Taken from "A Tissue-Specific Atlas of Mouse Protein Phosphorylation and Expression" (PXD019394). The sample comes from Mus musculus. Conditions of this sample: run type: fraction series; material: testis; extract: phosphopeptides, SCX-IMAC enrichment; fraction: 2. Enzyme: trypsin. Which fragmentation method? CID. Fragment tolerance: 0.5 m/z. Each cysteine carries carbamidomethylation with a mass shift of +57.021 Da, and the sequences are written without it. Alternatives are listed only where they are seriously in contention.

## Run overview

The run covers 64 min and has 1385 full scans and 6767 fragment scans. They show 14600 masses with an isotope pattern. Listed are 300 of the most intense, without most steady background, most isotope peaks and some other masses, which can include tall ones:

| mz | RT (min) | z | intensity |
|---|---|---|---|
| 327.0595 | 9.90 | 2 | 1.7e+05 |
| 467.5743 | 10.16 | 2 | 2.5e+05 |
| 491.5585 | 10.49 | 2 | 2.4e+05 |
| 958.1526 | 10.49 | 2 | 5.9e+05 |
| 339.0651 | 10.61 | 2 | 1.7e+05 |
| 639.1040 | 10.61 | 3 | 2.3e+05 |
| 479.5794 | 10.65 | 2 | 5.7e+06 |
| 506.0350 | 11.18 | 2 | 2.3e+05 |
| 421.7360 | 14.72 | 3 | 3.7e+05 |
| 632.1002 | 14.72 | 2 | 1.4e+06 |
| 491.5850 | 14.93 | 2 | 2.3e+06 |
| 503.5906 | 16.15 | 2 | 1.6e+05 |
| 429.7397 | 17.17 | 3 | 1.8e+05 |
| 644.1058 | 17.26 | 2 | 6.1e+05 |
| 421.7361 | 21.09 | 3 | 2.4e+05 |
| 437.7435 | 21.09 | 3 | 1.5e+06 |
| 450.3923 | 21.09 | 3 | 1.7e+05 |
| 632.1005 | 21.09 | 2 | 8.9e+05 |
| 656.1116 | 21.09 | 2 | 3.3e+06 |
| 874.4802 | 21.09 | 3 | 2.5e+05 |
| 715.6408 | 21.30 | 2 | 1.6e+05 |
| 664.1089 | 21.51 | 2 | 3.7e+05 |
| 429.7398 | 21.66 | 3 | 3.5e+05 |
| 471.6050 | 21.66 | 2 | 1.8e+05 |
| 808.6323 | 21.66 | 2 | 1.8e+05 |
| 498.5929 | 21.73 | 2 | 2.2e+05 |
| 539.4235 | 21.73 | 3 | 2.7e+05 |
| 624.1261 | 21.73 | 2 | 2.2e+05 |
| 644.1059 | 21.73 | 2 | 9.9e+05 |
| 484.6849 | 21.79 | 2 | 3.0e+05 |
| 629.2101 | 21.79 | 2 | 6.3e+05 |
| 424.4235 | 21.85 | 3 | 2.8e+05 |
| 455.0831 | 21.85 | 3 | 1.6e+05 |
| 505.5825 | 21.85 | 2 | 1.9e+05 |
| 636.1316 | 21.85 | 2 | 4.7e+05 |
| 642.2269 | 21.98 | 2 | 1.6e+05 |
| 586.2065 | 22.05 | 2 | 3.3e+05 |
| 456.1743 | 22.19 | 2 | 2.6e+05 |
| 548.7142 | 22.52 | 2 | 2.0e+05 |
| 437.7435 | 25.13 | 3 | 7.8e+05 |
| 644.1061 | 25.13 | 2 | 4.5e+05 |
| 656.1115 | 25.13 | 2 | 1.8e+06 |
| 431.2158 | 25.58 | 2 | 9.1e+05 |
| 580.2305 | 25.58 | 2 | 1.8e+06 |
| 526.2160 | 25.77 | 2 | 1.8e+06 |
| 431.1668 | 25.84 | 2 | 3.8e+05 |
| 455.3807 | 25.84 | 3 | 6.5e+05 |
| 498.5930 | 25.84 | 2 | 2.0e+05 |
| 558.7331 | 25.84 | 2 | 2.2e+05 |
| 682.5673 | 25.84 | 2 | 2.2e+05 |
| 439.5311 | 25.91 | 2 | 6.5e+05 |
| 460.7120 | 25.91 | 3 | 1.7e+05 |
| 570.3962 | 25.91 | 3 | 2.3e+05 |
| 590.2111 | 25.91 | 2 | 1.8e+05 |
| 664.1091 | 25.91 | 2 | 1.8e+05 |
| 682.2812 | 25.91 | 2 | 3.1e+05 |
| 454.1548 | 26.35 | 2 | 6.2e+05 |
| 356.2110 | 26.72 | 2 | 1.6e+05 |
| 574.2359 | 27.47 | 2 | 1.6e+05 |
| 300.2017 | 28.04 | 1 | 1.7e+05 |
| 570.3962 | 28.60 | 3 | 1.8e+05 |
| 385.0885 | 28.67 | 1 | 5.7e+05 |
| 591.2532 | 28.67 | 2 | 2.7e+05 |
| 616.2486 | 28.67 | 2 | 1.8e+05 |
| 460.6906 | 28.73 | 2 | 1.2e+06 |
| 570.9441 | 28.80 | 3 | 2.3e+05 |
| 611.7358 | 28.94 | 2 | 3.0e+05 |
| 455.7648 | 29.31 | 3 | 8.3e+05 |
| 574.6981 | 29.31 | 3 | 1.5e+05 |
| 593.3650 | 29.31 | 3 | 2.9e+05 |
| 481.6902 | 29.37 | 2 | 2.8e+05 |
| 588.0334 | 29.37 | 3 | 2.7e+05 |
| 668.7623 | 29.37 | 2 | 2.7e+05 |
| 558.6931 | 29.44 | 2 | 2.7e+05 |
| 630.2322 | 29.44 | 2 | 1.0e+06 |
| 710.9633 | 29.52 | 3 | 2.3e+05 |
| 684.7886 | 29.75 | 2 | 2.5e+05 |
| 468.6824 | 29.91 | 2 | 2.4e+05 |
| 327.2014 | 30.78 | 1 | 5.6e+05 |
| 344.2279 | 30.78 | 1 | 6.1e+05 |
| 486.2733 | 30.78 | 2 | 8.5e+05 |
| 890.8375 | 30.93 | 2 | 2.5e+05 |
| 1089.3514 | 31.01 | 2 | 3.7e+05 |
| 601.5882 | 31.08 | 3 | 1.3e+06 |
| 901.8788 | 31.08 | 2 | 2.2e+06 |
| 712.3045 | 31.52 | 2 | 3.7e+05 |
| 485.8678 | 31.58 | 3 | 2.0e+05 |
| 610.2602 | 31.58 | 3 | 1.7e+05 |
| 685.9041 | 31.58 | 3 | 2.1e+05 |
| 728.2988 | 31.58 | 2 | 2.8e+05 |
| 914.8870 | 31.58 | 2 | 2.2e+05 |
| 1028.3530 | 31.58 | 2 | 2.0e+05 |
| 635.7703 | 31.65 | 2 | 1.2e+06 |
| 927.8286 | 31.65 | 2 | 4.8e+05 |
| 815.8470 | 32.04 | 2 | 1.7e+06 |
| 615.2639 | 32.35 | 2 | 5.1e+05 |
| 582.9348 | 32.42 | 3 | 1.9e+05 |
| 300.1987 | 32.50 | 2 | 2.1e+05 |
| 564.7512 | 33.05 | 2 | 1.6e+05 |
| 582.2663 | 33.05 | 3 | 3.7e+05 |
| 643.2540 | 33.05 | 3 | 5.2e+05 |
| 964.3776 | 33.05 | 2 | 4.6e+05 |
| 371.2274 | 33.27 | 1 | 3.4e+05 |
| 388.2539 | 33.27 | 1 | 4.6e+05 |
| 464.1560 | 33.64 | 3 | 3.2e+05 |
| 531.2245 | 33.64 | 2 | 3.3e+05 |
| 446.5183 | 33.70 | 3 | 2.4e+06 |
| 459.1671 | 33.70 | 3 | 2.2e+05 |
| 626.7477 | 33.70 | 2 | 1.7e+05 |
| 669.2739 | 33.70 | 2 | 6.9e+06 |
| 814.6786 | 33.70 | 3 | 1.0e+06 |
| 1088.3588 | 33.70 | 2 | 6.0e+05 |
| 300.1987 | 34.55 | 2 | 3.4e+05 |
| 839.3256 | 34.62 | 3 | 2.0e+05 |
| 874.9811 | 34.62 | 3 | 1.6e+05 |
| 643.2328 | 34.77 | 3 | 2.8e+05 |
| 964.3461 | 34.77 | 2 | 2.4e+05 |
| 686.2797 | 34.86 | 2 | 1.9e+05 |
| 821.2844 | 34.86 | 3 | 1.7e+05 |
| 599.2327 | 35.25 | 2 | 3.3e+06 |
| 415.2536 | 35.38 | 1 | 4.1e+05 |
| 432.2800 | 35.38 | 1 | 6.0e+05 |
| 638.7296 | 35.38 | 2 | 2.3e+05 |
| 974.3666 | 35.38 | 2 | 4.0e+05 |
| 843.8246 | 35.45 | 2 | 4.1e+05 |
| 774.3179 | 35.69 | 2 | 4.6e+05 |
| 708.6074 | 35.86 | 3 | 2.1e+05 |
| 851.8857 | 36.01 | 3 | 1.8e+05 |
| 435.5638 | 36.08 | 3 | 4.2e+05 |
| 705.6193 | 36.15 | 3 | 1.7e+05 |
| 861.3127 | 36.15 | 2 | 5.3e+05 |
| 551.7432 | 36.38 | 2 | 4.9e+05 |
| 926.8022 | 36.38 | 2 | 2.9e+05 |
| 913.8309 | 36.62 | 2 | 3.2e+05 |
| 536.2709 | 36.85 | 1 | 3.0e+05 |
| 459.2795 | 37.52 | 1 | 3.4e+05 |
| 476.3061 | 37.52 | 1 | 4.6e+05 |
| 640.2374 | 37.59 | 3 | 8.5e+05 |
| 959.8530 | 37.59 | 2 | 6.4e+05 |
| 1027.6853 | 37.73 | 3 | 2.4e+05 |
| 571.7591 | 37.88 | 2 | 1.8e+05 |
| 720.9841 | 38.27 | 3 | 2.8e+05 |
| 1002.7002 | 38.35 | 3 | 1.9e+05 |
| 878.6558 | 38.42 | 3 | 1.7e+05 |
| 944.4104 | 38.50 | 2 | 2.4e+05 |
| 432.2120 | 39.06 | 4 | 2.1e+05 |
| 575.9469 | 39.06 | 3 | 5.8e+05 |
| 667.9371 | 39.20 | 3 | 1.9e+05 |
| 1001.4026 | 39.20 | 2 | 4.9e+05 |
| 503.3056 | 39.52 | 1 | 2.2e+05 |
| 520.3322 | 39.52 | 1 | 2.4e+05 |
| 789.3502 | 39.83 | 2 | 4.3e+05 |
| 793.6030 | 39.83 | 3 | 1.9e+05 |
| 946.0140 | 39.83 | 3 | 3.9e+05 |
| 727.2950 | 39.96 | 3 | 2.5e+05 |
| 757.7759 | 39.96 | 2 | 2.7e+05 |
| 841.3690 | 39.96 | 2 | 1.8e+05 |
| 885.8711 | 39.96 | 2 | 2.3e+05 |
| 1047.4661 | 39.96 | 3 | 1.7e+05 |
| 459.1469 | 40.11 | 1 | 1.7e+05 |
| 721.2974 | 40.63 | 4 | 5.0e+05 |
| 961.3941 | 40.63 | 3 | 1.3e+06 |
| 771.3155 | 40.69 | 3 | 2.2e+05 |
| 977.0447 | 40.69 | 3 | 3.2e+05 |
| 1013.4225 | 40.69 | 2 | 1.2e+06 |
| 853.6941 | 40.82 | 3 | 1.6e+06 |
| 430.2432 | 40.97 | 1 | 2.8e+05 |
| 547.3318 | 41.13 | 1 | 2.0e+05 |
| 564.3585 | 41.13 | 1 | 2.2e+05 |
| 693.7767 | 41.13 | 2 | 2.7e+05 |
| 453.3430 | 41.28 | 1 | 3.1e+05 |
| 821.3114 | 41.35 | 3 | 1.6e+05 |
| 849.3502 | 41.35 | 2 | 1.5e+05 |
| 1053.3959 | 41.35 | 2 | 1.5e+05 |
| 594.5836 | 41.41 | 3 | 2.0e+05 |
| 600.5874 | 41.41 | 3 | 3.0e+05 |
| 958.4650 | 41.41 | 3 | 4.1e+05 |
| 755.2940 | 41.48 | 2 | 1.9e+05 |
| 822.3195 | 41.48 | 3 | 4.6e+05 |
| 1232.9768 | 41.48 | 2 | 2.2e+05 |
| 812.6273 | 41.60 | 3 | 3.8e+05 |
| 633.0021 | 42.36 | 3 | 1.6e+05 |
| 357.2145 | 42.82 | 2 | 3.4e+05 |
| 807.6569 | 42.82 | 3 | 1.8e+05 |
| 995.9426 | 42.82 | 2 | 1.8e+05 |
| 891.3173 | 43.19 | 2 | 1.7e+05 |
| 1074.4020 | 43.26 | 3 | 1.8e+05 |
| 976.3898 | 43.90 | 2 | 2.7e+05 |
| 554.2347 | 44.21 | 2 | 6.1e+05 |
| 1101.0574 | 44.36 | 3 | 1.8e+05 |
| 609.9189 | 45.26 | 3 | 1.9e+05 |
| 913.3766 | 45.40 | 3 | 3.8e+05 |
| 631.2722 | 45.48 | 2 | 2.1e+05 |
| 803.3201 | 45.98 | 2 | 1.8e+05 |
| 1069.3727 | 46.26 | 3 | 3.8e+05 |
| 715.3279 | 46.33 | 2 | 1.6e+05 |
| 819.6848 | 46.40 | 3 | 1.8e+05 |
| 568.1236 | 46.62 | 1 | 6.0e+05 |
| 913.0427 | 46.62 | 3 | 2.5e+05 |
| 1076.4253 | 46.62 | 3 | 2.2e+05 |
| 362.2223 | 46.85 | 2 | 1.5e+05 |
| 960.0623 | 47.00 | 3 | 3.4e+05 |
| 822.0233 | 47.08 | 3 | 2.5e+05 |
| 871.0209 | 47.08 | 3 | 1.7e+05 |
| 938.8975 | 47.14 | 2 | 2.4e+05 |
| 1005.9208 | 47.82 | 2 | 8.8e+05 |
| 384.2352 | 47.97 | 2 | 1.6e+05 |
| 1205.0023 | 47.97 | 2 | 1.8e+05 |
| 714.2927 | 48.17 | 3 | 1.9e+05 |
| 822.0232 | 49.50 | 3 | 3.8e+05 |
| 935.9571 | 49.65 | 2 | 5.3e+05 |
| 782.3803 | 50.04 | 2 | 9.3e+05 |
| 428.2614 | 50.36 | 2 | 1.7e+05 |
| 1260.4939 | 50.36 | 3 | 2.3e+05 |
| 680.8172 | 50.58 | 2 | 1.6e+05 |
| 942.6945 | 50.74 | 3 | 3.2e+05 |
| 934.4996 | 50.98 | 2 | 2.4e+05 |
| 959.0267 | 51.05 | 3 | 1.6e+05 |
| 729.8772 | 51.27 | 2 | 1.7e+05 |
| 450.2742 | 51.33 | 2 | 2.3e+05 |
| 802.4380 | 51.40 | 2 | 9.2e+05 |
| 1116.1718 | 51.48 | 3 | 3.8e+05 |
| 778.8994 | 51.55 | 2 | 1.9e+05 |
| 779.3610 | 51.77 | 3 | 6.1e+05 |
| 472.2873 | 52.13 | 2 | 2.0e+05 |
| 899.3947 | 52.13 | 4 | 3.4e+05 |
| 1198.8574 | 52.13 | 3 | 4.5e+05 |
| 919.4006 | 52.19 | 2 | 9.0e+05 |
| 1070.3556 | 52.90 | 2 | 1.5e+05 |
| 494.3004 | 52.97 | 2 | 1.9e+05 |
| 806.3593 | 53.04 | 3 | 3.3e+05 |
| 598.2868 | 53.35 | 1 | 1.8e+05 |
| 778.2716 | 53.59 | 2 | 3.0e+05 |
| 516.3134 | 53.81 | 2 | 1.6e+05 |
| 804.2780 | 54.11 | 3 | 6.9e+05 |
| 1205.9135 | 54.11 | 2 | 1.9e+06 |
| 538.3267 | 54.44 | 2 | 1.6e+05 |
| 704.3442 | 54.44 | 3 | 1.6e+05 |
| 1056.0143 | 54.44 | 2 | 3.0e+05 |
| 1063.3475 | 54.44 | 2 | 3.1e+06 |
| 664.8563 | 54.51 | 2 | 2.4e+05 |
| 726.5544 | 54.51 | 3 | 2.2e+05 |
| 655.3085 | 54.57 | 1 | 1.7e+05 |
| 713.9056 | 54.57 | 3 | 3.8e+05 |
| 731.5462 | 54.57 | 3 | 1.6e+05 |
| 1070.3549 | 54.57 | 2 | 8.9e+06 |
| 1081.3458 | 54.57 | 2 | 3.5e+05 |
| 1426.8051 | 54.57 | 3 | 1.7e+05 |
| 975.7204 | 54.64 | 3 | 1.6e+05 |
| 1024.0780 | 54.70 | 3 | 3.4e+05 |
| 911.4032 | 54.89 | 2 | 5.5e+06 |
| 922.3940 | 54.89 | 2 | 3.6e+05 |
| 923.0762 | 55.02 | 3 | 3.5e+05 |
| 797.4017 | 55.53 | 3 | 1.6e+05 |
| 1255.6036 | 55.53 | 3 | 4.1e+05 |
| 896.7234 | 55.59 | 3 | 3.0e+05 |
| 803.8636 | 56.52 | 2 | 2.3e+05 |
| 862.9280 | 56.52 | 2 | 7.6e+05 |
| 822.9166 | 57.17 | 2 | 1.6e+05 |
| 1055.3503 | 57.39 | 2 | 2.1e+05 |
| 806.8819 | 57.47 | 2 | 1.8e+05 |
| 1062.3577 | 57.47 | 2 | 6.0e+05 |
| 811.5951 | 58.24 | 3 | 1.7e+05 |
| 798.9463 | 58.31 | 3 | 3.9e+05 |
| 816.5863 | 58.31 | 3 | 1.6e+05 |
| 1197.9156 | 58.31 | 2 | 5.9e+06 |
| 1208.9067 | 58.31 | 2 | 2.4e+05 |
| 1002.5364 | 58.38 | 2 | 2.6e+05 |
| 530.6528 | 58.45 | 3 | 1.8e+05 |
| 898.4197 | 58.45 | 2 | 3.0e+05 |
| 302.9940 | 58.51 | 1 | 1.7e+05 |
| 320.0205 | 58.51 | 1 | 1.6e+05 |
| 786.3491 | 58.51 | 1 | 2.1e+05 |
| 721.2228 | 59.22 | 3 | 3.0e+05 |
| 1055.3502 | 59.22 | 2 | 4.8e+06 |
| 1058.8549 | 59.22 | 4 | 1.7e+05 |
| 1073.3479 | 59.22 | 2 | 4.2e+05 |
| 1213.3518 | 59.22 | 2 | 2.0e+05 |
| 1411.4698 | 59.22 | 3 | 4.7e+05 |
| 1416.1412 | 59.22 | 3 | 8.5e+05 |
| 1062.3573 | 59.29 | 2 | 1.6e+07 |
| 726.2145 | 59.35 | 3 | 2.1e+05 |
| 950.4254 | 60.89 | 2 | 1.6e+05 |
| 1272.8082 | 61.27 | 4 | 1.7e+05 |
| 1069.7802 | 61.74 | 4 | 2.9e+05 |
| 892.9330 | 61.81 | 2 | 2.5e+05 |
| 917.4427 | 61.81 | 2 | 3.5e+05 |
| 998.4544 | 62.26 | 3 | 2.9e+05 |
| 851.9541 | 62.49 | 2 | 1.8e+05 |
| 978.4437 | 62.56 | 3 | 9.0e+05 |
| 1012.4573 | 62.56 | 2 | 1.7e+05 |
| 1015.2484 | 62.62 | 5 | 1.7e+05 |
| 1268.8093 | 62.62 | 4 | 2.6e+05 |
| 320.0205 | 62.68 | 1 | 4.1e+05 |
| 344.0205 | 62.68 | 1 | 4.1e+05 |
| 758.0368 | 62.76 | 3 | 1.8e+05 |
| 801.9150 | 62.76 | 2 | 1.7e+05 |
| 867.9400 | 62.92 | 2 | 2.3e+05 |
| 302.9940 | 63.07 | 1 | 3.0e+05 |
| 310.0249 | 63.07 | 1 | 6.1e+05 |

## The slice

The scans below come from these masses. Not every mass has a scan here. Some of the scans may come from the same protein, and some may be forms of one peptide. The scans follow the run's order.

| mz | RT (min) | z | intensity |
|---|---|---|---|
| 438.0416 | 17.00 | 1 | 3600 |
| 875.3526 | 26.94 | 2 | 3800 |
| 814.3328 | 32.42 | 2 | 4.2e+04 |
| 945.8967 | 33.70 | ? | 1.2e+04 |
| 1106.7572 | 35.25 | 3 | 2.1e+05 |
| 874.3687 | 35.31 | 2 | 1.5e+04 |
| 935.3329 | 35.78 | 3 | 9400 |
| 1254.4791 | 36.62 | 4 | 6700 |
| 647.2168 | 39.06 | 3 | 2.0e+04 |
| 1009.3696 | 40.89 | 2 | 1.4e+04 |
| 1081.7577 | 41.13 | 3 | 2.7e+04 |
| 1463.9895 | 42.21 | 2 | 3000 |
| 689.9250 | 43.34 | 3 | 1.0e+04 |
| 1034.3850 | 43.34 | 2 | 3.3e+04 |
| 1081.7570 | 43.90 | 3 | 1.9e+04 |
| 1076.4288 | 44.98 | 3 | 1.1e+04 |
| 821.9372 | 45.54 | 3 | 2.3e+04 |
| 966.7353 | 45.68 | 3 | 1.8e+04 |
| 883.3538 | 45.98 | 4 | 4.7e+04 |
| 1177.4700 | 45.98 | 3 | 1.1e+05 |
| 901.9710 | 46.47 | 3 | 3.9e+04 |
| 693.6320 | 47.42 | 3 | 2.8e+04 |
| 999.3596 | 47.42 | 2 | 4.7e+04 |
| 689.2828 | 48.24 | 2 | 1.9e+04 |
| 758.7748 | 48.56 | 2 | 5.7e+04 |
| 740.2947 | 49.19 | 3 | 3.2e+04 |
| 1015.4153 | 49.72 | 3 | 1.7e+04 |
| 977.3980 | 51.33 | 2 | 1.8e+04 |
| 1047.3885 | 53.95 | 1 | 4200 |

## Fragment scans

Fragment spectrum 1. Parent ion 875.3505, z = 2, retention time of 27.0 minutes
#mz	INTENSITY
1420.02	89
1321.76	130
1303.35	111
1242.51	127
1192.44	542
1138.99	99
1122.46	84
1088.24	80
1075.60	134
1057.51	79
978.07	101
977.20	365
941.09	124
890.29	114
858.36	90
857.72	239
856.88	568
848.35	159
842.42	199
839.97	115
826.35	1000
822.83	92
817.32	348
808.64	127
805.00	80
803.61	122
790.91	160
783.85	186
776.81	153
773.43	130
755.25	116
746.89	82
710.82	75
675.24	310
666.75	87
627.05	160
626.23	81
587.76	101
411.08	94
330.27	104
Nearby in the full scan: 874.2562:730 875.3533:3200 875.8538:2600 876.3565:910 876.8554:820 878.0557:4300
Peak annotations: 411.08 = y3, 675.24 = y5, 890.29 = y7, 977.20 = y8, 1192.44 = y10, 710.82 = y12^2+, 330.27 = b3, 773.43 = b7, 1075.60 = b10, 1242.51 = b11, 755.25 = b7-H2O, 842.42 = b8-H2O, 1057.51 = b10-H2O, 1321.76 = b12-H2O or y11, 826.35 = precursor-H3PO4^2+, 978.07 = y8 13C
Candidates:
* ETVVESQSSQS[Phospho]PS[Phospho]PK | 98%

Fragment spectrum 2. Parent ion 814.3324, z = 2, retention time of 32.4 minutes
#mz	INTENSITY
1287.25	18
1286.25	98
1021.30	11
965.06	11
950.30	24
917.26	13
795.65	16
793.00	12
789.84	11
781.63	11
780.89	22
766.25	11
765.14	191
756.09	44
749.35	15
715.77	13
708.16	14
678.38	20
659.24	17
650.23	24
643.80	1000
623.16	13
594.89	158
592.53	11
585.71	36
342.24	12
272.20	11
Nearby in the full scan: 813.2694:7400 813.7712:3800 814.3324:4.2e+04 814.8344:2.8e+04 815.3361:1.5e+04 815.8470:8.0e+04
Peak annotations: 272.20 = y2, 950.30 = y7, 643.80 = y11^2+, 342.24 = b3, 678.38 = b7, 594.89 = y11-H3PO4^2+, 756.09 = y13-H2O^2+
Candidates:
* VIEPPAAS[Phospho]CPSS[Phospho]PR | 75%
* VIEPPAAS[Phospho]CPS[Phospho]SPR | 15%

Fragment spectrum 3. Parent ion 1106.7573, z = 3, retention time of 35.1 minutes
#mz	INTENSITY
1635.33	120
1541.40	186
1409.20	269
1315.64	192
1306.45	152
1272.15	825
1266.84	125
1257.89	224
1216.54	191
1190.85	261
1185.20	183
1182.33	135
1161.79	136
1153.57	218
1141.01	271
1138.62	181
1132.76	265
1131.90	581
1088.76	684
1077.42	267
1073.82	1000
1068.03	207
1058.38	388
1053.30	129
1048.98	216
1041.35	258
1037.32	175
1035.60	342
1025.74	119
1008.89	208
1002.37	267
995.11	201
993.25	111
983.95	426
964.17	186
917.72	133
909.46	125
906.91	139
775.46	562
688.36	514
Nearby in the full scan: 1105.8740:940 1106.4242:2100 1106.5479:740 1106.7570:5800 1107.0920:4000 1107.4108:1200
Peak annotations: 688.36 = y7, 775.46 = y8, 1037.32 = y10, 906.91 = y17^2+, 964.17 = y18^2+, 1161.79 = y21^2+, 995.11 = b8, 1635.33 = b13, 1141.01 = b19^2+, 1190.85 = b20^2+, 1272.15 = b21^2+, 1315.64 = b22^2+, 1131.90 = b19-H2O^2+, 1266.84 = b22-H3PO4^2+, 1306.45 = b22-H2O^2+ or y13-NH3, 1073.82 = precursor-H3PO4^3+
Candidates:
* NNPES[Phospho]DEET[Phospho]NTDEETEQSAVYSPSANTAK isolated at M+1 | 25%
* NNPES[Phospho]DEETNTDEETEQS[Phospho]AVYSPSANTAK isolated at M+1 | 20%
* NNPES[Phospho]DEETNT[Phospho]DEETEQSAVYSPSANTAK isolated at M+1 | 20%
* NNPES[Phospho]DEETNTDEET[Phospho]EQSAVYSPSANTAK isolated at M+1 | 10%

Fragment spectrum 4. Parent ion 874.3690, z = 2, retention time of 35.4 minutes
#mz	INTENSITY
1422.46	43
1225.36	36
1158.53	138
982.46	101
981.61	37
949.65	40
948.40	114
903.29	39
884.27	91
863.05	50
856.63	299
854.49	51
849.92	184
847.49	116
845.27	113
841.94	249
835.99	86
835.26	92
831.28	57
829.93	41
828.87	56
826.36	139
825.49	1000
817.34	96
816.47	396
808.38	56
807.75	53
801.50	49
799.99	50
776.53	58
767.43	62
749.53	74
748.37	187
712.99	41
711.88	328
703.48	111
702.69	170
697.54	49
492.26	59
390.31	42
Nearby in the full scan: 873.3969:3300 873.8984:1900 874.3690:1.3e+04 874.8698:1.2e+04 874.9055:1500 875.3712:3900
Peak annotations: 390.31 = y3, 748.37 = y7, 847.49 = y8, 948.40 = y9, 711.88 = y13^2+, 492.26 = b5-H3PO4, 982.46 = b9-H2O, 1158.53 = y11 or b11, 825.49 = precursor-H3PO4^2+, 749.53 = y7 13C
Candidates:
* ASS[Phospho]PS[Phospho]PLTVGTAESQR | 70%
* AS[Phospho]SPS[Phospho]PLTVGTAESQR | 20%

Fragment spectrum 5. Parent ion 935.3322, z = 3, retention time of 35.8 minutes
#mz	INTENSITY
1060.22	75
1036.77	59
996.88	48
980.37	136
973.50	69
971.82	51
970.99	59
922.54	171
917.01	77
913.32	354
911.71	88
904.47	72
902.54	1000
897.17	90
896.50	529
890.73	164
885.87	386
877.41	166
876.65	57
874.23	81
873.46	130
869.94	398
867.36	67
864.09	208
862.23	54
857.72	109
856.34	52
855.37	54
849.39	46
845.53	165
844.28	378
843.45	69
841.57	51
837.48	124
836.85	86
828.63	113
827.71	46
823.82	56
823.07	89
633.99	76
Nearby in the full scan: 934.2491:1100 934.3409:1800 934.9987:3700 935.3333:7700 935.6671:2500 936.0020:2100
Peak annotations: none
Candidates: no peptide assigned

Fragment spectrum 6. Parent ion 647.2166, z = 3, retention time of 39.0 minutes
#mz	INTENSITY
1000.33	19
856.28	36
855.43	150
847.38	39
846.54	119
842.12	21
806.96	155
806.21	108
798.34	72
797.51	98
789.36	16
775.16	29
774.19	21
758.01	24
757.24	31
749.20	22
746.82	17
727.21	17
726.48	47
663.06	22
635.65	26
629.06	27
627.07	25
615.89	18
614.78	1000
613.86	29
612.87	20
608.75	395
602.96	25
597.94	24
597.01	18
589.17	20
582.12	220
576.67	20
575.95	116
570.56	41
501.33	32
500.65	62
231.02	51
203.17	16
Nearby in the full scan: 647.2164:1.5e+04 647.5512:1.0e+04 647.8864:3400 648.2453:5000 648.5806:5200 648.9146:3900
Peak annotations: 500.65 = y8^2+, 855.43 = y14^2+, 231.02 = b2, 726.48 = y13-H3PO4^2+, 806.21 = y14-H3PO4^2+, 846.54 = y14-H2O^2+, 842.12 = b8-H3PO4, 589.17 = b11-H3PO4^2+, 614.78 = precursor-H3PO4^3+
Candidates:
* TECGS[Phospho]TGS[Phospho]PAS[Phospho]SFHFK | 40%
* TECGS[Phospho]TGS[Phospho]PASS[Phospho]FHFK | 30%

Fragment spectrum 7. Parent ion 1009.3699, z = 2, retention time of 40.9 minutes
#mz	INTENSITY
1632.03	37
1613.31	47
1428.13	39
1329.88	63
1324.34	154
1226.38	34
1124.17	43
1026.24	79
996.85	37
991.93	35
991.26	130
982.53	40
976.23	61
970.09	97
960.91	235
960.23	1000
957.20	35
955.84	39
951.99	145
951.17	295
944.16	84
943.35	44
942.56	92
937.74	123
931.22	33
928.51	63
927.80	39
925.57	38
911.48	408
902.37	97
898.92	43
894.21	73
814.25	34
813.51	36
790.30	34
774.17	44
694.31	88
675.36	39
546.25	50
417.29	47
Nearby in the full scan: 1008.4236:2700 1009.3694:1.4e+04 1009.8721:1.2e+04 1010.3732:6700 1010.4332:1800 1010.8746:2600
Peak annotations: 417.29 = y3, 546.25 = y4, 675.36 = y5, 790.30 = y6, 957.20 = y7, 1124.17 = y8, 1324.34 = y10, 1613.31 = y13, 694.31 = b6, 894.21 = b8, 1026.24 = y8-H3PO4, 1226.38 = y10-H3PO4, 960.23 = precursor-H3PO4^2+
Candidates:
* FEQSSDSIS[Phospho]S[Phospho]DEEELR | 95%

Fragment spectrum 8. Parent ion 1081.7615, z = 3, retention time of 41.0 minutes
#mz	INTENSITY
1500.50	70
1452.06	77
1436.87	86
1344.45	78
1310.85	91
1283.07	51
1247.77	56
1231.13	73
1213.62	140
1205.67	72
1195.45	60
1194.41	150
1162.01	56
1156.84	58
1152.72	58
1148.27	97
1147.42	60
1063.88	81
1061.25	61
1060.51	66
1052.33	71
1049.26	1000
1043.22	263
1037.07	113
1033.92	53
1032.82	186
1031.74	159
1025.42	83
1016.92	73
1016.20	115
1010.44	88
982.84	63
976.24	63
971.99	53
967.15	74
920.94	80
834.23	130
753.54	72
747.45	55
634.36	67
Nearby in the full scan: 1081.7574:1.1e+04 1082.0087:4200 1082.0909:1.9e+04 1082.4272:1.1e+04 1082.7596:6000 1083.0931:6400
Peak annotations: 634.36 = y5, 747.45 = y6, 834.23 = y7, 1213.62 = y10, 1436.87 = y23^2+, 1194.41 = b10, 1162.01 = b18^2+, 1205.67 = b19^2+, 976.24 = y16-H3PO4^2+, 753.54 = b13-H3PO4^2+, 967.15 = b16-H3PO4^2+, 1031.74 = b17-H3PO4^2+, 1156.84 = b19-H3PO4^2+, 1016.20 = b16^2+ or y16-H2O^2+, 1025.42 = y16^2+ or b9-H3PO4, 1049.26 = precursor-H3PO4^3+
Candidates:
* LEETEVRS[Phospho]VAS[Phospho]NQS[Phospho]EMEYSSLQDM[Oxidation]PK | 45%
* LEET[Phospho]EVRSVAS[Phospho]NQS[Phospho]EMEYSSLQDM[Oxidation]PK | 25%
* LEET[Phospho]EVRS[Phospho]VASNQS[Phospho]EMEYSSLQDM[Oxidation]PK | 10%
* LEET[Phospho]EVRS[Phospho]VAS[Phospho]NQSEMEYSSLQDM[Oxidation]PK | 5%

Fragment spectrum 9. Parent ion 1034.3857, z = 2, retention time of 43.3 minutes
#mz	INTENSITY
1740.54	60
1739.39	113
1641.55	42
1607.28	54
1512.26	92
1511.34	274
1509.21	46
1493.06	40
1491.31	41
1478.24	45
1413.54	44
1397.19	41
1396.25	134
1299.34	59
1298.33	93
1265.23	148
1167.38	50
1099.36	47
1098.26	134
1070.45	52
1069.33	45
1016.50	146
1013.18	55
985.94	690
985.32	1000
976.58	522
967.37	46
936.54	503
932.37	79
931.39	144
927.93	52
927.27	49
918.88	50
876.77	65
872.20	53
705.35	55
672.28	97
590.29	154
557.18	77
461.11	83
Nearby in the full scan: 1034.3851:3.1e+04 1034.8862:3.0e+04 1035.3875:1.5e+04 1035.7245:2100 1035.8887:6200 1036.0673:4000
Peak annotations: 461.11 = y4, 590.29 = y5, 705.35 = y6, 931.39 = y8, 1098.26 = y9, 1265.23 = y10, 1396.25 = y11, 1511.34 = y12, 1739.39 = y14, 557.18 = b5, 672.28 = b6, 1478.24 = b12, 1167.38 = y10-H3PO4, 1298.33 = y11-H3PO4, 1413.54 = y12-H3PO4, 1641.55 = y14-H3PO4, 872.20 = b8-H3PO4, 1509.21 = b13-H3PO4, 985.32 = precursor-H3PO4^2+, 932.37 = y8 13C, 1099.36 = y9 13C, 1299.34 = y11-H3PO4 13C, 1397.19 = y11 13C, 1512.26 = y12 13C, 1740.54 = y14 13C
Candidates:
* SLQDLDMS[Phospho]S[Phospho]PEDEGQTR | 99%

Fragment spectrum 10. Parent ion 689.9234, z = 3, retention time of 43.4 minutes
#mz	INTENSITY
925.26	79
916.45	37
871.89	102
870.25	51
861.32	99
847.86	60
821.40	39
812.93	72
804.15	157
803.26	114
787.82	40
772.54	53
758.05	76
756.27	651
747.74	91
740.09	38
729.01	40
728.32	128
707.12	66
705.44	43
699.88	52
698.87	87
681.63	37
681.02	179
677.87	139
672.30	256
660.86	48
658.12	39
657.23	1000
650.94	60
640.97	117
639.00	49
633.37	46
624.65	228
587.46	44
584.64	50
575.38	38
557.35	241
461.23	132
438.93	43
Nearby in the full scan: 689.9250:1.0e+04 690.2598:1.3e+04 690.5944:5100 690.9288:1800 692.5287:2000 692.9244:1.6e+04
The same neutral mass as scan 9, in a different charge state and at about the same time. The peaks in common include scan 9's b5, b6, y4 and y6.
Peak annotations: 461.23 = y4, 705.44 = y6, 698.87 = y11^2+, 756.27 = y12^2+, 812.93 = y13^2+, 870.25 = y14^2+, 557.35 = b5, 672.30 = b6, 803.26 = b7, 821.40 = y14-H3PO4^2+, 861.32 = y14-H2O^2+, 847.86 = b15-H3PO4^2+, 657.23 = precursor-H3PO4^3+
Candidates:
* SLQDLDMS[Phospho]S[Phospho]PEDEGQTR | 98%

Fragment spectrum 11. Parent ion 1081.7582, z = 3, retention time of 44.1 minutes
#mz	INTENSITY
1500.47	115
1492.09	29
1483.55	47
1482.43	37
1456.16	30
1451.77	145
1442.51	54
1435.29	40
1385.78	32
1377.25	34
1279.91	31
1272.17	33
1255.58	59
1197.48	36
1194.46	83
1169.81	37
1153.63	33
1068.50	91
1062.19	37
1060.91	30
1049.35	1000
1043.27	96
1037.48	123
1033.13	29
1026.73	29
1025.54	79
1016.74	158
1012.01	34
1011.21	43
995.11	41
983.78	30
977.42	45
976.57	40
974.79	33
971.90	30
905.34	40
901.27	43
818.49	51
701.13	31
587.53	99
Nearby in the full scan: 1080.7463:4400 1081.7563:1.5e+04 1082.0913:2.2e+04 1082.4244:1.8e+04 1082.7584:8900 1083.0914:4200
Peak annotations: 818.49 = y7, 905.34 = y8, 1068.50 = y9, 1197.48 = y10, 1060.91 = y17^2+, 701.13 = b6, 1194.46 = b10, 1169.81 = b18^2+, 1500.47 = b24^2+, 976.57 = y16-H3PO4^2+, 901.27 = b15-H3PO4^2+, 974.79 = b16-H3PO4^2+, 1451.77 = b24-H3PO4^2+, 1016.74 = y16-NH3^2+ or y16-H2O^2+, 1049.35 = precursor-H3PO4^3+
Candidates:
* LEETEVRS[Phospho]VAS[Phospho]NQS[Phospho]EM[Oxidation]EYSSLQDMPK | 55%
* LEET[Phospho]EVRSVAS[Phospho]NQS[Phospho]EM[Oxidation]EYSSLQDMPK | 20%

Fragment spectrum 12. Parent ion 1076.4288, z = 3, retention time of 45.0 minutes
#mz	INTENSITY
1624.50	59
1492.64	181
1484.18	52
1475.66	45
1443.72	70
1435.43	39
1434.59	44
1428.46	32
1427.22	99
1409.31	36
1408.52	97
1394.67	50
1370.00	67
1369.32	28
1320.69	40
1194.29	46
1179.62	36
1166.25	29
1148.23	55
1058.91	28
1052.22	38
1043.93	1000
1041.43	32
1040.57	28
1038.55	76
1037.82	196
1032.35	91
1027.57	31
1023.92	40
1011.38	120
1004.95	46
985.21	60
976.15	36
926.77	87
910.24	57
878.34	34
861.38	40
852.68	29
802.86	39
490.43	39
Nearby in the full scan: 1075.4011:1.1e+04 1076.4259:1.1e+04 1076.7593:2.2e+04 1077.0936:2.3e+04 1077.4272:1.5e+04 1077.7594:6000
Peak annotations: 985.21 = y8, 1148.23 = y9, 1408.52 = y11, 1624.50 = y13, 1475.66 = b12, 910.24 = b15^2+, 1040.57 = b17^2+, 1369.32 = b22^2+, 1427.22 = b23^2+, 1492.64 = b24^2+, 1179.62 = y10-H3PO4, 861.38 = b15-H3PO4^2+, 926.77 = b16-H3PO4^2+, 1320.69 = b22-H3PO4^2+, 1443.72 = b24-H3PO4^2+, 1043.93 = precursor-H3PO4^3+
Candidates:
* LEET[Phospho]EVRS[Phospho]VASNQSEMEYSS[Phospho]LQDMPK | 10%
* LEETEVRS[Phospho]VAS[Phospho]NQSEMEYSS[Phospho]LQDMPK | 10%
* LEETEVRSVAS[Phospho]NQS[Phospho]EMEYSS[Phospho]LQDMPK | 10%
* LEET[Phospho]EVRS[Phospho]VASNQSEMEYS[Phospho]SLQDMPK | 10%

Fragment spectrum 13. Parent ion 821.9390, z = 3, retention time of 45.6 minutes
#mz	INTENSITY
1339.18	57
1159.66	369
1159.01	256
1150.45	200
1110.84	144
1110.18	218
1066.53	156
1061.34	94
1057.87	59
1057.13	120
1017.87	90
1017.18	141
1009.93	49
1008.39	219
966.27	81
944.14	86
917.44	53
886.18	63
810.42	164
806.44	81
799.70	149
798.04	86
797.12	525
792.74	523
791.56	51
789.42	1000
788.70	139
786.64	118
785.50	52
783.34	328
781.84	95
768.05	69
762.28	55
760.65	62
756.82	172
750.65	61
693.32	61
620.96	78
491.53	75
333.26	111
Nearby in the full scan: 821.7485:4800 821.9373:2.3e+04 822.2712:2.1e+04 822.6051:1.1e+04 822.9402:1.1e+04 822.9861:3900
Peak annotations: 333.26 = y2, 693.32 = y5, 760.65 = y12^2+, 1057.13 = y16^2+, 944.14 = b7, 886.18 = b14^2+, 966.27 = b15^2+, 1009.93 = b16^2+, 1066.53 = b17^2+, 1159.66 = b18^2+, 797.12 = b6-H2O, 762.28 = b12-H2O^2+, 917.44 = b15-H3PO4^2+, 1017.18 = b17-H3PO4^2+, 1110.18 = b18-H3PO4^2+, 1150.45 = b18-H2O^2+, 789.42 = precursor-H3PO4^3+, 798.04 = b6-H2O 13C
Candidates:
* HVDS[Phospho]S[Phospho]EESLDS[Phospho]DDDCSLWK | 30%
* HVDS[Phospho]S[Phospho]EES[Phospho]LDSDDDCSLWK | 25%
* HVDSS[Phospho]EES[Phospho]LDS[Phospho]DDDCSLWK | 10%
* HVDS[Phospho]SEES[Phospho]LDS[Phospho]DDDCSLWK | 10%

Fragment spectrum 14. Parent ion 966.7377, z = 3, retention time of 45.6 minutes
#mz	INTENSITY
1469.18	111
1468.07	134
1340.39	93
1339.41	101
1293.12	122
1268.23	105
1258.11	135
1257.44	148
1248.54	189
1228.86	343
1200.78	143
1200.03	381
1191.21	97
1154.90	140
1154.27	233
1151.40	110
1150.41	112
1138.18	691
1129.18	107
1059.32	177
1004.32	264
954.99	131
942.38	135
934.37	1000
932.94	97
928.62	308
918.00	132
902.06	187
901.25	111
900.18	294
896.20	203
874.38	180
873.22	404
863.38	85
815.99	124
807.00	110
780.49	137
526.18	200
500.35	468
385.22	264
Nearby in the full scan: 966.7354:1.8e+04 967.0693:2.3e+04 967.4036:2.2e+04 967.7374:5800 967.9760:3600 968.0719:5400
Peak annotations: 385.22 = y3, 500.35 = y4, 873.22 = y7, 1059.32 = y9, 780.49 = y13^2+, 815.99 = y14^2+, 900.18 = y16^2+, 1138.18 = y20^2+, 1228.86 = y21^2+, 1293.12 = y22^2+, 1268.23 = b11, 1339.41 = b12, 863.38 = b15^2+, 1150.41 = b20^2+, 1200.03 = b21^2+, 1257.44 = b22^2+, 526.18 = b5-H3PO4, 1004.32 = b18-H2O^2+, 1248.54 = b22-H2O^2+, 934.37 = precursor-H3PO4^3+, 874.38 = y7 13C, 1340.39 = b12 13C
Candidates:
* ALEET[Phospho]PPDS[Phospho]PAAEQENSVNCVDPLR | 99%

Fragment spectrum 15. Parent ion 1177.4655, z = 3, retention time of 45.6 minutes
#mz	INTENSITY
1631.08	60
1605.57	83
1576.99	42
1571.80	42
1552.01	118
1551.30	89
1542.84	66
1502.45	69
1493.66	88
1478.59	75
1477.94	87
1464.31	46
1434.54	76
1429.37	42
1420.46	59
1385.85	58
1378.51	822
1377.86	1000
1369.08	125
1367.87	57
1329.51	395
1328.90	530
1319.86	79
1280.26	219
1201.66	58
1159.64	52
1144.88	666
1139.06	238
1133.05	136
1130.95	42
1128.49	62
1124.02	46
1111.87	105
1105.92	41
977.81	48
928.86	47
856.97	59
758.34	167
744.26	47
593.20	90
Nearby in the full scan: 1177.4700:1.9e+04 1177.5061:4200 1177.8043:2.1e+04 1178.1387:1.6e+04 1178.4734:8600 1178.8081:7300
Peak annotations: 977.81 = y17^2+, 1329.51 = y26^2+, 1377.86 = y27^2+, 1434.54 = y28^2+, 1477.94 = y29^2+, 1552.01 = y30^2+, 1576.99 = b18, 928.86 = y17-H3PO4^2+, 1201.66 = y24-H3PO4^2+, 1369.08 = y27-H2O^2+, 1385.85 = y28-H3PO4^2+, 1429.37 = y29-H3PO4^2+, 1128.49 = b13-NH3, 1605.57 = b32-H2O^2+, 758.34 = b8-H2O or y20^3+, 1144.88 = precursor-H3PO4^3+
Candidates:
* AAQSAFSIPSAGGGGGPYGS[Phospho]QDSVHSS[Phospho]PEDS[Phospho]VGAR | 15%
* AAQSAFSIPSAGGGGGPYGS[Phospho]QDSVHS[Phospho]S[Phospho]PEDSVGAR | 10%
* AAQSAFSIPSAGGGGGPYGS[Phospho]QDS[Phospho]VHSS[Phospho]PEDSVGAR | 10%
* AAQSAFSIPSAGGGGGPYGSQDS[Phospho]VHSS[Phospho]PEDS[Phospho]VGAR | 5%

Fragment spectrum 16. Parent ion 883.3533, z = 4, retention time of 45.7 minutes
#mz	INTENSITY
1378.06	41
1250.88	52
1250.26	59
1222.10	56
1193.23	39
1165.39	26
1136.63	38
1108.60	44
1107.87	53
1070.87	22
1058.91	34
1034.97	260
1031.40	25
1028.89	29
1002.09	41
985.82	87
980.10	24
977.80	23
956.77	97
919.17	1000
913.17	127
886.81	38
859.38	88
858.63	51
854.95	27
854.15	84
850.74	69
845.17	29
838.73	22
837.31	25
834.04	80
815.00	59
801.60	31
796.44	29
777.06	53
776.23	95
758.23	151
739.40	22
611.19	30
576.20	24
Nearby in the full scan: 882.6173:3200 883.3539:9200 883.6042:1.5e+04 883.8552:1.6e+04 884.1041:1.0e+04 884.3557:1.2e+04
Peak annotations: 977.80 = y17^2+, 1107.87 = y19^2+, 1136.63 = y20^2+, 1222.10 = y23^2+, 1378.06 = y27^2+, 919.17 = y27^3+, 956.77 = y28^3+, 985.82 = y29^3+, 1034.97 = y30^3+, 576.20 = b6, 776.23 = b8, 1031.40 = b11, 1058.91 = y19-H3PO4^2+, 854.15 = y26-H3PO4^3+, 913.17 = y27-H2O^3+, 758.23 = y20^3+ or b8-H2O, 777.06 = b8 13C
Candidates:
* AAQSAFSIPSAGGGGGPYGS[Phospho]QDS[Phospho]VHSS[Phospho]PEDSVGAR | 15%
* AAQSAFSIPSAGGGGGPYGS[Phospho]QDSVHSS[Phospho]PEDS[Phospho]VGAR | 15%
* AAQSAFSIPSAGGGGGPYGSQDS[Phospho]VHSS[Phospho]PEDS[Phospho]VGAR | 10%
* AAQSAFSIPSAGGGGGPYGSQDSVHS[Phospho]S[Phospho]PEDS[Phospho]VGAR | 10%

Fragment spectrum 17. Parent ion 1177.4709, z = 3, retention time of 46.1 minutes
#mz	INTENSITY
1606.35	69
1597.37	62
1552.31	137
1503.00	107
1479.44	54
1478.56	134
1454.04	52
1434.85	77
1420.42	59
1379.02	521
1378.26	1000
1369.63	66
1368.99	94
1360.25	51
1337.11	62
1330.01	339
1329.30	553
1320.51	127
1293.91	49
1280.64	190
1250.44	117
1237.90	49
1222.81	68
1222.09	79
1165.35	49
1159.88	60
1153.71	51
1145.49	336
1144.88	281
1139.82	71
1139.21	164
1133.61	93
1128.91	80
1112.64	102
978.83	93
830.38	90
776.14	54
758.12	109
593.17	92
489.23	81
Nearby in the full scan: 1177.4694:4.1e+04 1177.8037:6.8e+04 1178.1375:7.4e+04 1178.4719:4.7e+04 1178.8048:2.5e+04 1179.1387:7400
Peak annotations: 489.23 = y5, 830.38 = y8, 1320.51 = y12, 758.12 = y20^3+, 1165.35 = y21^2+, 1222.09 = y23^2+, 1250.44 = y24^2+, 1329.30 = y26^2+, 1378.26 = y27^2+, 1434.85 = y28^2+, 1478.56 = y29^2+, 776.14 = b8, 1145.49 = b13, 1280.64 = y26-H3PO4^2+, 1368.99 = y27-H2O^2+, 1503.00 = y30-H3PO4^2+, 1144.88 = precursor-H3PO4^3+
Candidates:
* AAQSAFSIPSAGGGGGPYGS[Phospho]QDS[Phospho]VHSS[Phospho]PEDSVGAR | 20%
* AAQSAFSIPSAGGGGGPYGSQDS[Phospho]VHS[Phospho]S[Phospho]PEDSVGAR | 15%
* AAQSAFSIPSAGGGGGPYGS[Phospho]QDSVHS[Phospho]S[Phospho]PEDSVGAR | 15%
* AAQSAFSIPSAGGGGGPY[Phospho]GS[Phospho]QDSVHSS[Phospho]PEDSVGAR | 5%

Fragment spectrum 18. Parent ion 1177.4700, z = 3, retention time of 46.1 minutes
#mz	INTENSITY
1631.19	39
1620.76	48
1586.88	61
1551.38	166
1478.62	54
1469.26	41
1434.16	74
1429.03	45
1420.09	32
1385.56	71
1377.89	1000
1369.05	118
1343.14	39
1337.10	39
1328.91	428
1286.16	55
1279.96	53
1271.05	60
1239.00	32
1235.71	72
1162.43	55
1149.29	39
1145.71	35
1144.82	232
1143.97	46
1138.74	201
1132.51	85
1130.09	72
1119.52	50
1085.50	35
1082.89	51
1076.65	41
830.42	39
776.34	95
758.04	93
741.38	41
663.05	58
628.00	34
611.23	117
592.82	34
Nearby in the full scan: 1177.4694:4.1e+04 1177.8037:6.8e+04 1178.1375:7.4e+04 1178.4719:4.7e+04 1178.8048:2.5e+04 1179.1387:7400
Peak annotations: none
Candidates: no peptide assigned

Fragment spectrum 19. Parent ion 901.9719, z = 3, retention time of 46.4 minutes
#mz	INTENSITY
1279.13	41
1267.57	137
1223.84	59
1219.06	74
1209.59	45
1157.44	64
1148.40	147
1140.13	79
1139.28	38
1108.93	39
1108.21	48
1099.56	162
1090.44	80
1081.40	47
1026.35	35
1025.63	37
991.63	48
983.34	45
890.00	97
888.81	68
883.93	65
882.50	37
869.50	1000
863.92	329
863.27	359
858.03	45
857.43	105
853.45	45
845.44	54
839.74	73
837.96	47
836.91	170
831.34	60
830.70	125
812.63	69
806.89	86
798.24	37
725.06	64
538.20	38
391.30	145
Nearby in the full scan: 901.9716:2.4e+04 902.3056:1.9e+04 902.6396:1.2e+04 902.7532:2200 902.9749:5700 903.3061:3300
Peak annotations: 391.30 = y3, 538.20 = y4, 1081.40 = y8, 1223.84 = y19^2+, 1267.57 = y20^2+, 983.34 = y8-H3PO4, 831.34 = y13-H3PO4^2+, 888.81 = y14-H3PO4^2+, 806.89 = b15-H3PO4^2+, 1108.21 = b19-H3PO4^2+, 1148.40 = b19-H2O^2+, 869.50 = precursor-H3PO4^3+
Candidates:
* AVSGYQSHDDS[Phospho]S[Phospho]DNSECS[Phospho]FPFK | 15%
* AVSGYQS[Phospho]HDDS[Phospho]SDNSECS[Phospho]FPFK | 10%
* AVSGYQS[Phospho]HDDSS[Phospho]DNSECS[Phospho]FPFK | 10%
* AVSGYQSHDDS[Phospho]S[Phospho]DNS[Phospho]ECSFPFK | 5%

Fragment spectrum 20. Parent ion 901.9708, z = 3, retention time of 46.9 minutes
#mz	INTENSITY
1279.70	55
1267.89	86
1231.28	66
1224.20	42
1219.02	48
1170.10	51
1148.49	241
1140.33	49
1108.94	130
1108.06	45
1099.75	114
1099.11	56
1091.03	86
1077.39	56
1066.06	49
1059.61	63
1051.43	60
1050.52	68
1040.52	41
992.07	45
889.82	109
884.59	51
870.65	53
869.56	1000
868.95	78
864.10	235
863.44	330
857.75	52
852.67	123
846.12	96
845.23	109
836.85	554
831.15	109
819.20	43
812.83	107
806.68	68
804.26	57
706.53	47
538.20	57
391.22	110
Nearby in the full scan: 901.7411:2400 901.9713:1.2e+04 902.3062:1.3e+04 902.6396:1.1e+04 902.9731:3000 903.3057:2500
Peak annotations: none
Candidates: no confident match

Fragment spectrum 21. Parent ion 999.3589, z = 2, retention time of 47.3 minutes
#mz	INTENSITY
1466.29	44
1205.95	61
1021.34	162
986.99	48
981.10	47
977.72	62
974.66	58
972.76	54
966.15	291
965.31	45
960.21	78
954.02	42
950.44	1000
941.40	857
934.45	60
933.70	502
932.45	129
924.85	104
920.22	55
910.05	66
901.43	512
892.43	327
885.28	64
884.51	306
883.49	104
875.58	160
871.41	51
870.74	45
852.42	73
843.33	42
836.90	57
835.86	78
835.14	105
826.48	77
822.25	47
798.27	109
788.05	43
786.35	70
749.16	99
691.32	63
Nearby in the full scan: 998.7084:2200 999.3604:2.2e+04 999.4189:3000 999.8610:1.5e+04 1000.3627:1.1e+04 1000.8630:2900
Peak annotations: 892.43 = b7, 1466.29 = b11, 798.27 = b12^2+, 884.51 = b14^2+, 933.70 = b15^2+, 871.41 = y14-H3PO4^2+, 941.40 = b8-H3PO4, 1021.34 = b8-H2O, 749.16 = b12-H3PO4^2+, 835.14 = b14-H3PO4^2+, 924.85 = b15-H2O^2+, 950.44 = precursor-H3PO4^2+
Candidates:
* ASS[Phospho]RRS[Phospho]SFS[Phospho]MEEGDVL | 20%
* ASS[Phospho]RRS[Phospho]S[Phospho]FSMEEGDVL | 15%
* ASS[Phospho]RRSS[Phospho]FS[Phospho]MEEGDVL | 15%
* AS[Phospho]S[Phospho]RRSSFS[Phospho]MEEGDVL | 10%

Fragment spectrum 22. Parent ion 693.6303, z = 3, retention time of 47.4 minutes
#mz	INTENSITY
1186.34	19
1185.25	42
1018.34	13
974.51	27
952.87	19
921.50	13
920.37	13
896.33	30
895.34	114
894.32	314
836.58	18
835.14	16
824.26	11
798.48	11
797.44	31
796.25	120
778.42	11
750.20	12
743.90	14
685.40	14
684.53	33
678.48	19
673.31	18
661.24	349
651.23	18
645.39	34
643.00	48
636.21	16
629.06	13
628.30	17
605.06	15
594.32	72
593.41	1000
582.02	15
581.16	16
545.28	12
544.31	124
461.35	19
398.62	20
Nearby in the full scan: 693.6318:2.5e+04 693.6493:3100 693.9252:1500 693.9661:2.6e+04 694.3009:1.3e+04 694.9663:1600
Peak annotations: 1185.25 = y10, 593.41 = y10^2+, 643.00 = y11^2+, 894.32 = b8, 544.31 = y10-H3PO4^2+, 796.25 = b8-H3PO4, 661.24 = precursor-H3PO4^3+, 797.44 = b8-H3PO4 13C, 895.34 = b8 13C
Candidates:
* LKS[Phospho]PSMAVPS[Phospho]PGWVAS[Phospho]PK | 65%
* LKSPS[Phospho]MAVPS[Phospho]PGWVAS[Phospho]PK | 25%

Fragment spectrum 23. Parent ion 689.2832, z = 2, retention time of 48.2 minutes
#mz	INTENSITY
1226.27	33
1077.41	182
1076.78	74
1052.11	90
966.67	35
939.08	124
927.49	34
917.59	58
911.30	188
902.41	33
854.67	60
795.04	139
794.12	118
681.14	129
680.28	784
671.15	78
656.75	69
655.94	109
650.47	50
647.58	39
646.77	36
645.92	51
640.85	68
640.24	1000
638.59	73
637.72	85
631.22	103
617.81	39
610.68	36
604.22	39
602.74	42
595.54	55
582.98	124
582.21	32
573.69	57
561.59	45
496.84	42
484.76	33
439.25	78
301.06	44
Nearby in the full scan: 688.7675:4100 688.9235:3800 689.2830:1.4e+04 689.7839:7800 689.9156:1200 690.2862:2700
Peak annotations: 301.06 = y2, 939.08 = y7, 1052.11 = y8, 439.25 = b4, 1077.41 = b9, 1226.27 = b10-H2O, 640.24 = precursor-H3PO4^2+, 680.28 = precursor-H2O^2+
Candidates:
* IIVLDQS[Phospho]DLS[Phospho]D | 90%

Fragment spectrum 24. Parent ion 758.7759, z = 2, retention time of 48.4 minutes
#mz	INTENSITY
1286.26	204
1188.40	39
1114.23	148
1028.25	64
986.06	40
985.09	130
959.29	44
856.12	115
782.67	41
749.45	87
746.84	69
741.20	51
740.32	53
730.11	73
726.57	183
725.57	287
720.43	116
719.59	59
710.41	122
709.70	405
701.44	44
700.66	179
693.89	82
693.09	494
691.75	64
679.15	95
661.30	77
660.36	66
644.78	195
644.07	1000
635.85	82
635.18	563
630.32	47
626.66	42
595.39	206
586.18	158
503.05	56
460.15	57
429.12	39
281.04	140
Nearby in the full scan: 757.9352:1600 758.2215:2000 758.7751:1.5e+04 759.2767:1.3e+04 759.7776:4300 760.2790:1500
Peak annotations: 661.30 = y6, 959.29 = y8, 856.12 = b6, 985.09 = b7, 1114.23 = b8, 586.18 = b9^2+, 1286.26 = b10, 693.09 = b11^2+, 460.15 = b4-H3PO4, 1188.40 = b10-H3PO4, 644.07 = b11-H3PO4^2+ or b10^2+, 709.70 = precursor-H3PO4^2+, 749.45 = precursor-H2O^2+, 986.06 = b7 13C
Candidates:
* RS[Phospho]SFS[Phospho]MEEGDVL | 50%
* RSS[Phospho]FS[Phospho]MEEGDVL | 40%
* RS[Phospho]S[Phospho]FSMEEGDVL | 5%

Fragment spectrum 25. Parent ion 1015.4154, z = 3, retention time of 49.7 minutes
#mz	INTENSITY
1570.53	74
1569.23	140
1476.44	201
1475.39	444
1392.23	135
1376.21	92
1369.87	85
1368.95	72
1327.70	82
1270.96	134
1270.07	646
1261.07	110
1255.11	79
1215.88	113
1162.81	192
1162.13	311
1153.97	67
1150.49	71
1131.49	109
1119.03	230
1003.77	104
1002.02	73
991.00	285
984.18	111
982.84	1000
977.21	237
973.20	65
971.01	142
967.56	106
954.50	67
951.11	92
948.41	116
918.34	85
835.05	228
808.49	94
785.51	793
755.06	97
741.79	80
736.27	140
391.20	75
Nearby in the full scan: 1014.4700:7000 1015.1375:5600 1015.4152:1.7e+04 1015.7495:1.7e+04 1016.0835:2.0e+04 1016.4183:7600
Peak annotations: 391.20 = y3, 1368.95 = y11, 741.79 = y12^2+, 1569.23 = y13, 835.05 = y14^2+, 948.41 = y16^2+, 1119.03 = y19^2+, 1162.13 = y20^2+, 1270.07 = y22^2+, 1376.21 = b13, 1475.39 = b14, 1327.70 = b24^2+, 1392.23 = b25^2+, 736.27 = y13-H3PO4^2+, 1570.53 = y14-H3PO4, 1003.77 = y17-H2O^2+, 785.51 = y13^2+ or y14-H3PO4^2+, 982.84 = precursor-H3PO4^3+, 1476.44 = b14 13C
Candidates:
* GYTALSQSPDENLVSLDS[Phospho]DS[Phospho]DGELESR | 60%
* GYTALSQSPDENLVS[Phospho]LDSDS[Phospho]DGELESR | 15%
* GYTALSQSPDENLVS[Phospho]LDS[Phospho]DSDGELESR | 5%
* GYTALSQSPDENLVSLDSDS[Phospho]DGELES[Phospho]R | 5%

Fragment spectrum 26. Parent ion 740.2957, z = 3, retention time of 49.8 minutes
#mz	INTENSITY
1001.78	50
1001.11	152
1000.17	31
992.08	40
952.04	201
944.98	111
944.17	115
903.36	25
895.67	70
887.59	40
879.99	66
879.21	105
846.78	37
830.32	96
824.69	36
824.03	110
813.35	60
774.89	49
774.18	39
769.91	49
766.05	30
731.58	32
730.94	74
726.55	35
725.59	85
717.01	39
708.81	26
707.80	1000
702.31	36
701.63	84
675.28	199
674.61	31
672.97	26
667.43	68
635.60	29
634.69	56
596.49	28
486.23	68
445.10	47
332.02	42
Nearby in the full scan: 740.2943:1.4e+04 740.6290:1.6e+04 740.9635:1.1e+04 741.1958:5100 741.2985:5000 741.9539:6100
Peak annotations: 486.23 = y5, 702.31 = y7, 774.18 = y14^2+, 824.03 = y15^2+, 887.59 = y16^2+, 1001.11 = y18^2+, 445.10 = b4, 701.63 = b12^2+, 725.59 = y14-H3PO4^2+, 952.04 = y18-H3PO4^2+, 879.21 = y16-NH3^2+ or y16-H2O^2+, 944.17 = y17^2+ or b17^2+, 707.80 = precursor-H3PO4^3+
Candidates:
* FALLQVDS[Phospho]GS[Phospho]GS[Phospho]DSEPGKGK | 45%
* FALLQVDSGS[Phospho]GS[Phospho]DS[Phospho]EPGKGK | 15%
* FALLQVDS[Phospho]GSGS[Phospho]DS[Phospho]EPGKGK | 10%
* FALLQVDS[Phospho]GS[Phospho]GSDS[Phospho]EPGKGK | 10%

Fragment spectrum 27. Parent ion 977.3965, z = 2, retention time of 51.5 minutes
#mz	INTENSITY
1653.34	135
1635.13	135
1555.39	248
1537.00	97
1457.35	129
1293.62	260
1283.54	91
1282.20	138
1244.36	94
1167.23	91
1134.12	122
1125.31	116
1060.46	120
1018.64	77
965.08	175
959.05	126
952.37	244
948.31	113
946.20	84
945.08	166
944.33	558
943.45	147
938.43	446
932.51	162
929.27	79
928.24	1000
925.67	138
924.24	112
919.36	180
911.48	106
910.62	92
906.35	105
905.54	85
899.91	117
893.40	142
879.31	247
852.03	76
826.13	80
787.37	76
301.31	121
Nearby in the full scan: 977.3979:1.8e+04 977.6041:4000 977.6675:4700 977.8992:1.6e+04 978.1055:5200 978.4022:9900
Peak annotations: 301.31 = y3, 879.31 = y7, 1167.23 = y11, 1282.20 = y12, 787.37 = b7, 1018.64 = b10, 1653.34 = b15, 1283.54 = y13-H3PO4, 1555.39 = b15-H3PO4, 928.24 = precursor-H3PO4^2+
Candidates:
* FALLQVDSGSGS[Phospho]DS[Phospho]EPGK | 45%
* FALLQVDS[Phospho]GSGS[Phospho]DSEPGK | 10%
* FALLQVDS[Phospho]GSGSDS[Phospho]EPGK | 10%
* FALLQVDSGS[Phospho]GS[Phospho]DSEPGK | 10%

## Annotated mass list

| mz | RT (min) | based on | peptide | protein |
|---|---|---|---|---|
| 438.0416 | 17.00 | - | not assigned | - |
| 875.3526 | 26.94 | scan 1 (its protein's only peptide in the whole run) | ETVVESQSSQS[Phospho]PS[Phospho]PK | Scaf11 (rests on one peptide) |
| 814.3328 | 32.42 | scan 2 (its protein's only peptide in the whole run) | VIEPPAAS[Phospho]CPSS[Phospho]PR (site uncertain) | Rgl3 (rests on one peptide) |
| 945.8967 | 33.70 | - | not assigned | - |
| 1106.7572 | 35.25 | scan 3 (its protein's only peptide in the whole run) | NNPES[Phospho]DEET[Phospho]NTDEETEQSAVYSPSANTAK isolated at M+1 (only a guess) | Stk33, if the peptide is right (rests on one peptide) |
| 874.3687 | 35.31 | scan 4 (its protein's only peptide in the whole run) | ASS[Phospho]PS[Phospho]PLTVGTAESQR (site uncertain) | Dcp1a (rests on one peptide) |
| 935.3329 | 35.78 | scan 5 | not assigned | - |
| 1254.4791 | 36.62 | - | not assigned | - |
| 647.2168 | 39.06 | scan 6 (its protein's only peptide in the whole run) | TECGS[Phospho]TGS[Phospho]PAS[Phospho]SFHFK (only a guess) | Eef2k, if the peptide is right (rests on one peptide) |
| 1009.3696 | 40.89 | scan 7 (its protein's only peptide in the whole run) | FEQSSDSIS[Phospho]S[Phospho]DEEELR | Rundc3b (rests on one peptide) |
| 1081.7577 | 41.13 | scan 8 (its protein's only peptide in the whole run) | LEETEVRS[Phospho]VAS[Phospho]NQS[Phospho]EMEYSSLQDM[Oxidation]PK (site uncertain) | Ccar2 (rests on one peptide) |
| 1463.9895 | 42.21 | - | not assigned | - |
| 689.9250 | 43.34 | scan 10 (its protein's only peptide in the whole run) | SLQDLDMS[Phospho]S[Phospho]PEDEGQTR | Brd7 (rests on one peptide) |
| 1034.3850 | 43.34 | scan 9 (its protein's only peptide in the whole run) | SLQDLDMS[Phospho]S[Phospho]PEDEGQTR | Brd7 (rests on one peptide) |
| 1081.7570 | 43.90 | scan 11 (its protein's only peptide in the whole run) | LEETEVRS[Phospho]VAS[Phospho]NQS[Phospho]EM[Oxidation]EYSSLQDMPK (uncertain) | Ccar2, if the peptide is right (rests on one peptide) |
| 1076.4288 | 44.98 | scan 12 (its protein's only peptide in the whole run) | LEET[Phospho]EVRS[Phospho]VASNQSEMEYSS[Phospho]LQDMPK (only a guess) | Ccar2, if the peptide is right (rests on one peptide) |
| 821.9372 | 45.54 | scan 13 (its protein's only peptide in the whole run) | HVDS[Phospho]S[Phospho]EESLDS[Phospho]DDDCSLWK (only a guess) | Phax, if the peptide is right (rests on one peptide) |
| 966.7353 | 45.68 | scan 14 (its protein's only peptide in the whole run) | ALEET[Phospho]PPDS[Phospho]PAAEQENSVNCVDPLR | Tinf2 (rests on one peptide) |
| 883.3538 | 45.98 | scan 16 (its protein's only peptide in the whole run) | AAQSAFSIPSAGGGGGPYGS[Phospho]QDS[Phospho]VHSS[Phospho]PEDSVGAR (only a guess) | Znrf2, if the peptide is right (rests on one peptide) |
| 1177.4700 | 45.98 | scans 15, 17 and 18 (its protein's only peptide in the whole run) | AAQSAFSIPSAGGGGGPYGS[Phospho]QDS[Phospho]VHSS[Phospho]PEDSVGAR (only a guess) | Znrf2, if the peptide is right (rests on one peptide) |
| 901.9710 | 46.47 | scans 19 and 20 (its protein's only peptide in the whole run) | AVSGYQSHDDS[Phospho]S[Phospho]DNSECS[Phospho]FPFK (only a guess) | Zmym2, if the peptide is right (rests on one peptide) |
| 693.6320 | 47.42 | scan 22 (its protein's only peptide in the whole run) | LKS[Phospho]PSMAVPS[Phospho]PGWVAS[Phospho]PK (site uncertain) | Bcl9l (rests on one peptide) |
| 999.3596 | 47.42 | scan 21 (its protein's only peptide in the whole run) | ASS[Phospho]RRS[Phospho]SFS[Phospho]MEEGDVL (only a guess) | Tfeb, if the peptide is right (rests on one peptide) |
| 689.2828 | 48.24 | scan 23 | IIVLDQS[Phospho]DLS[Phospho]D | Tex14 |
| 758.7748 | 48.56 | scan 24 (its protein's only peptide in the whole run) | RS[Phospho]SFS[Phospho]MEEGDVL (site uncertain) | Tfeb (rests on one peptide) |
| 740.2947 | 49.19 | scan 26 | FALLQVDS[Phospho]GS[Phospho]GS[Phospho]DSEPGKGK (site uncertain) | Gkap1 |
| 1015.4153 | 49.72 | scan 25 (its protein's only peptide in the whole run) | GYTALSQSPDENLVSLDS[Phospho]DS[Phospho]DGELESR (site uncertain) | Fam219b (rests on one peptide) |
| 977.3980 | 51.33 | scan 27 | FALLQVDSGSGS[Phospho]DS[Phospho]EPGK (only a guess) | Gkap1, if the peptide is right |
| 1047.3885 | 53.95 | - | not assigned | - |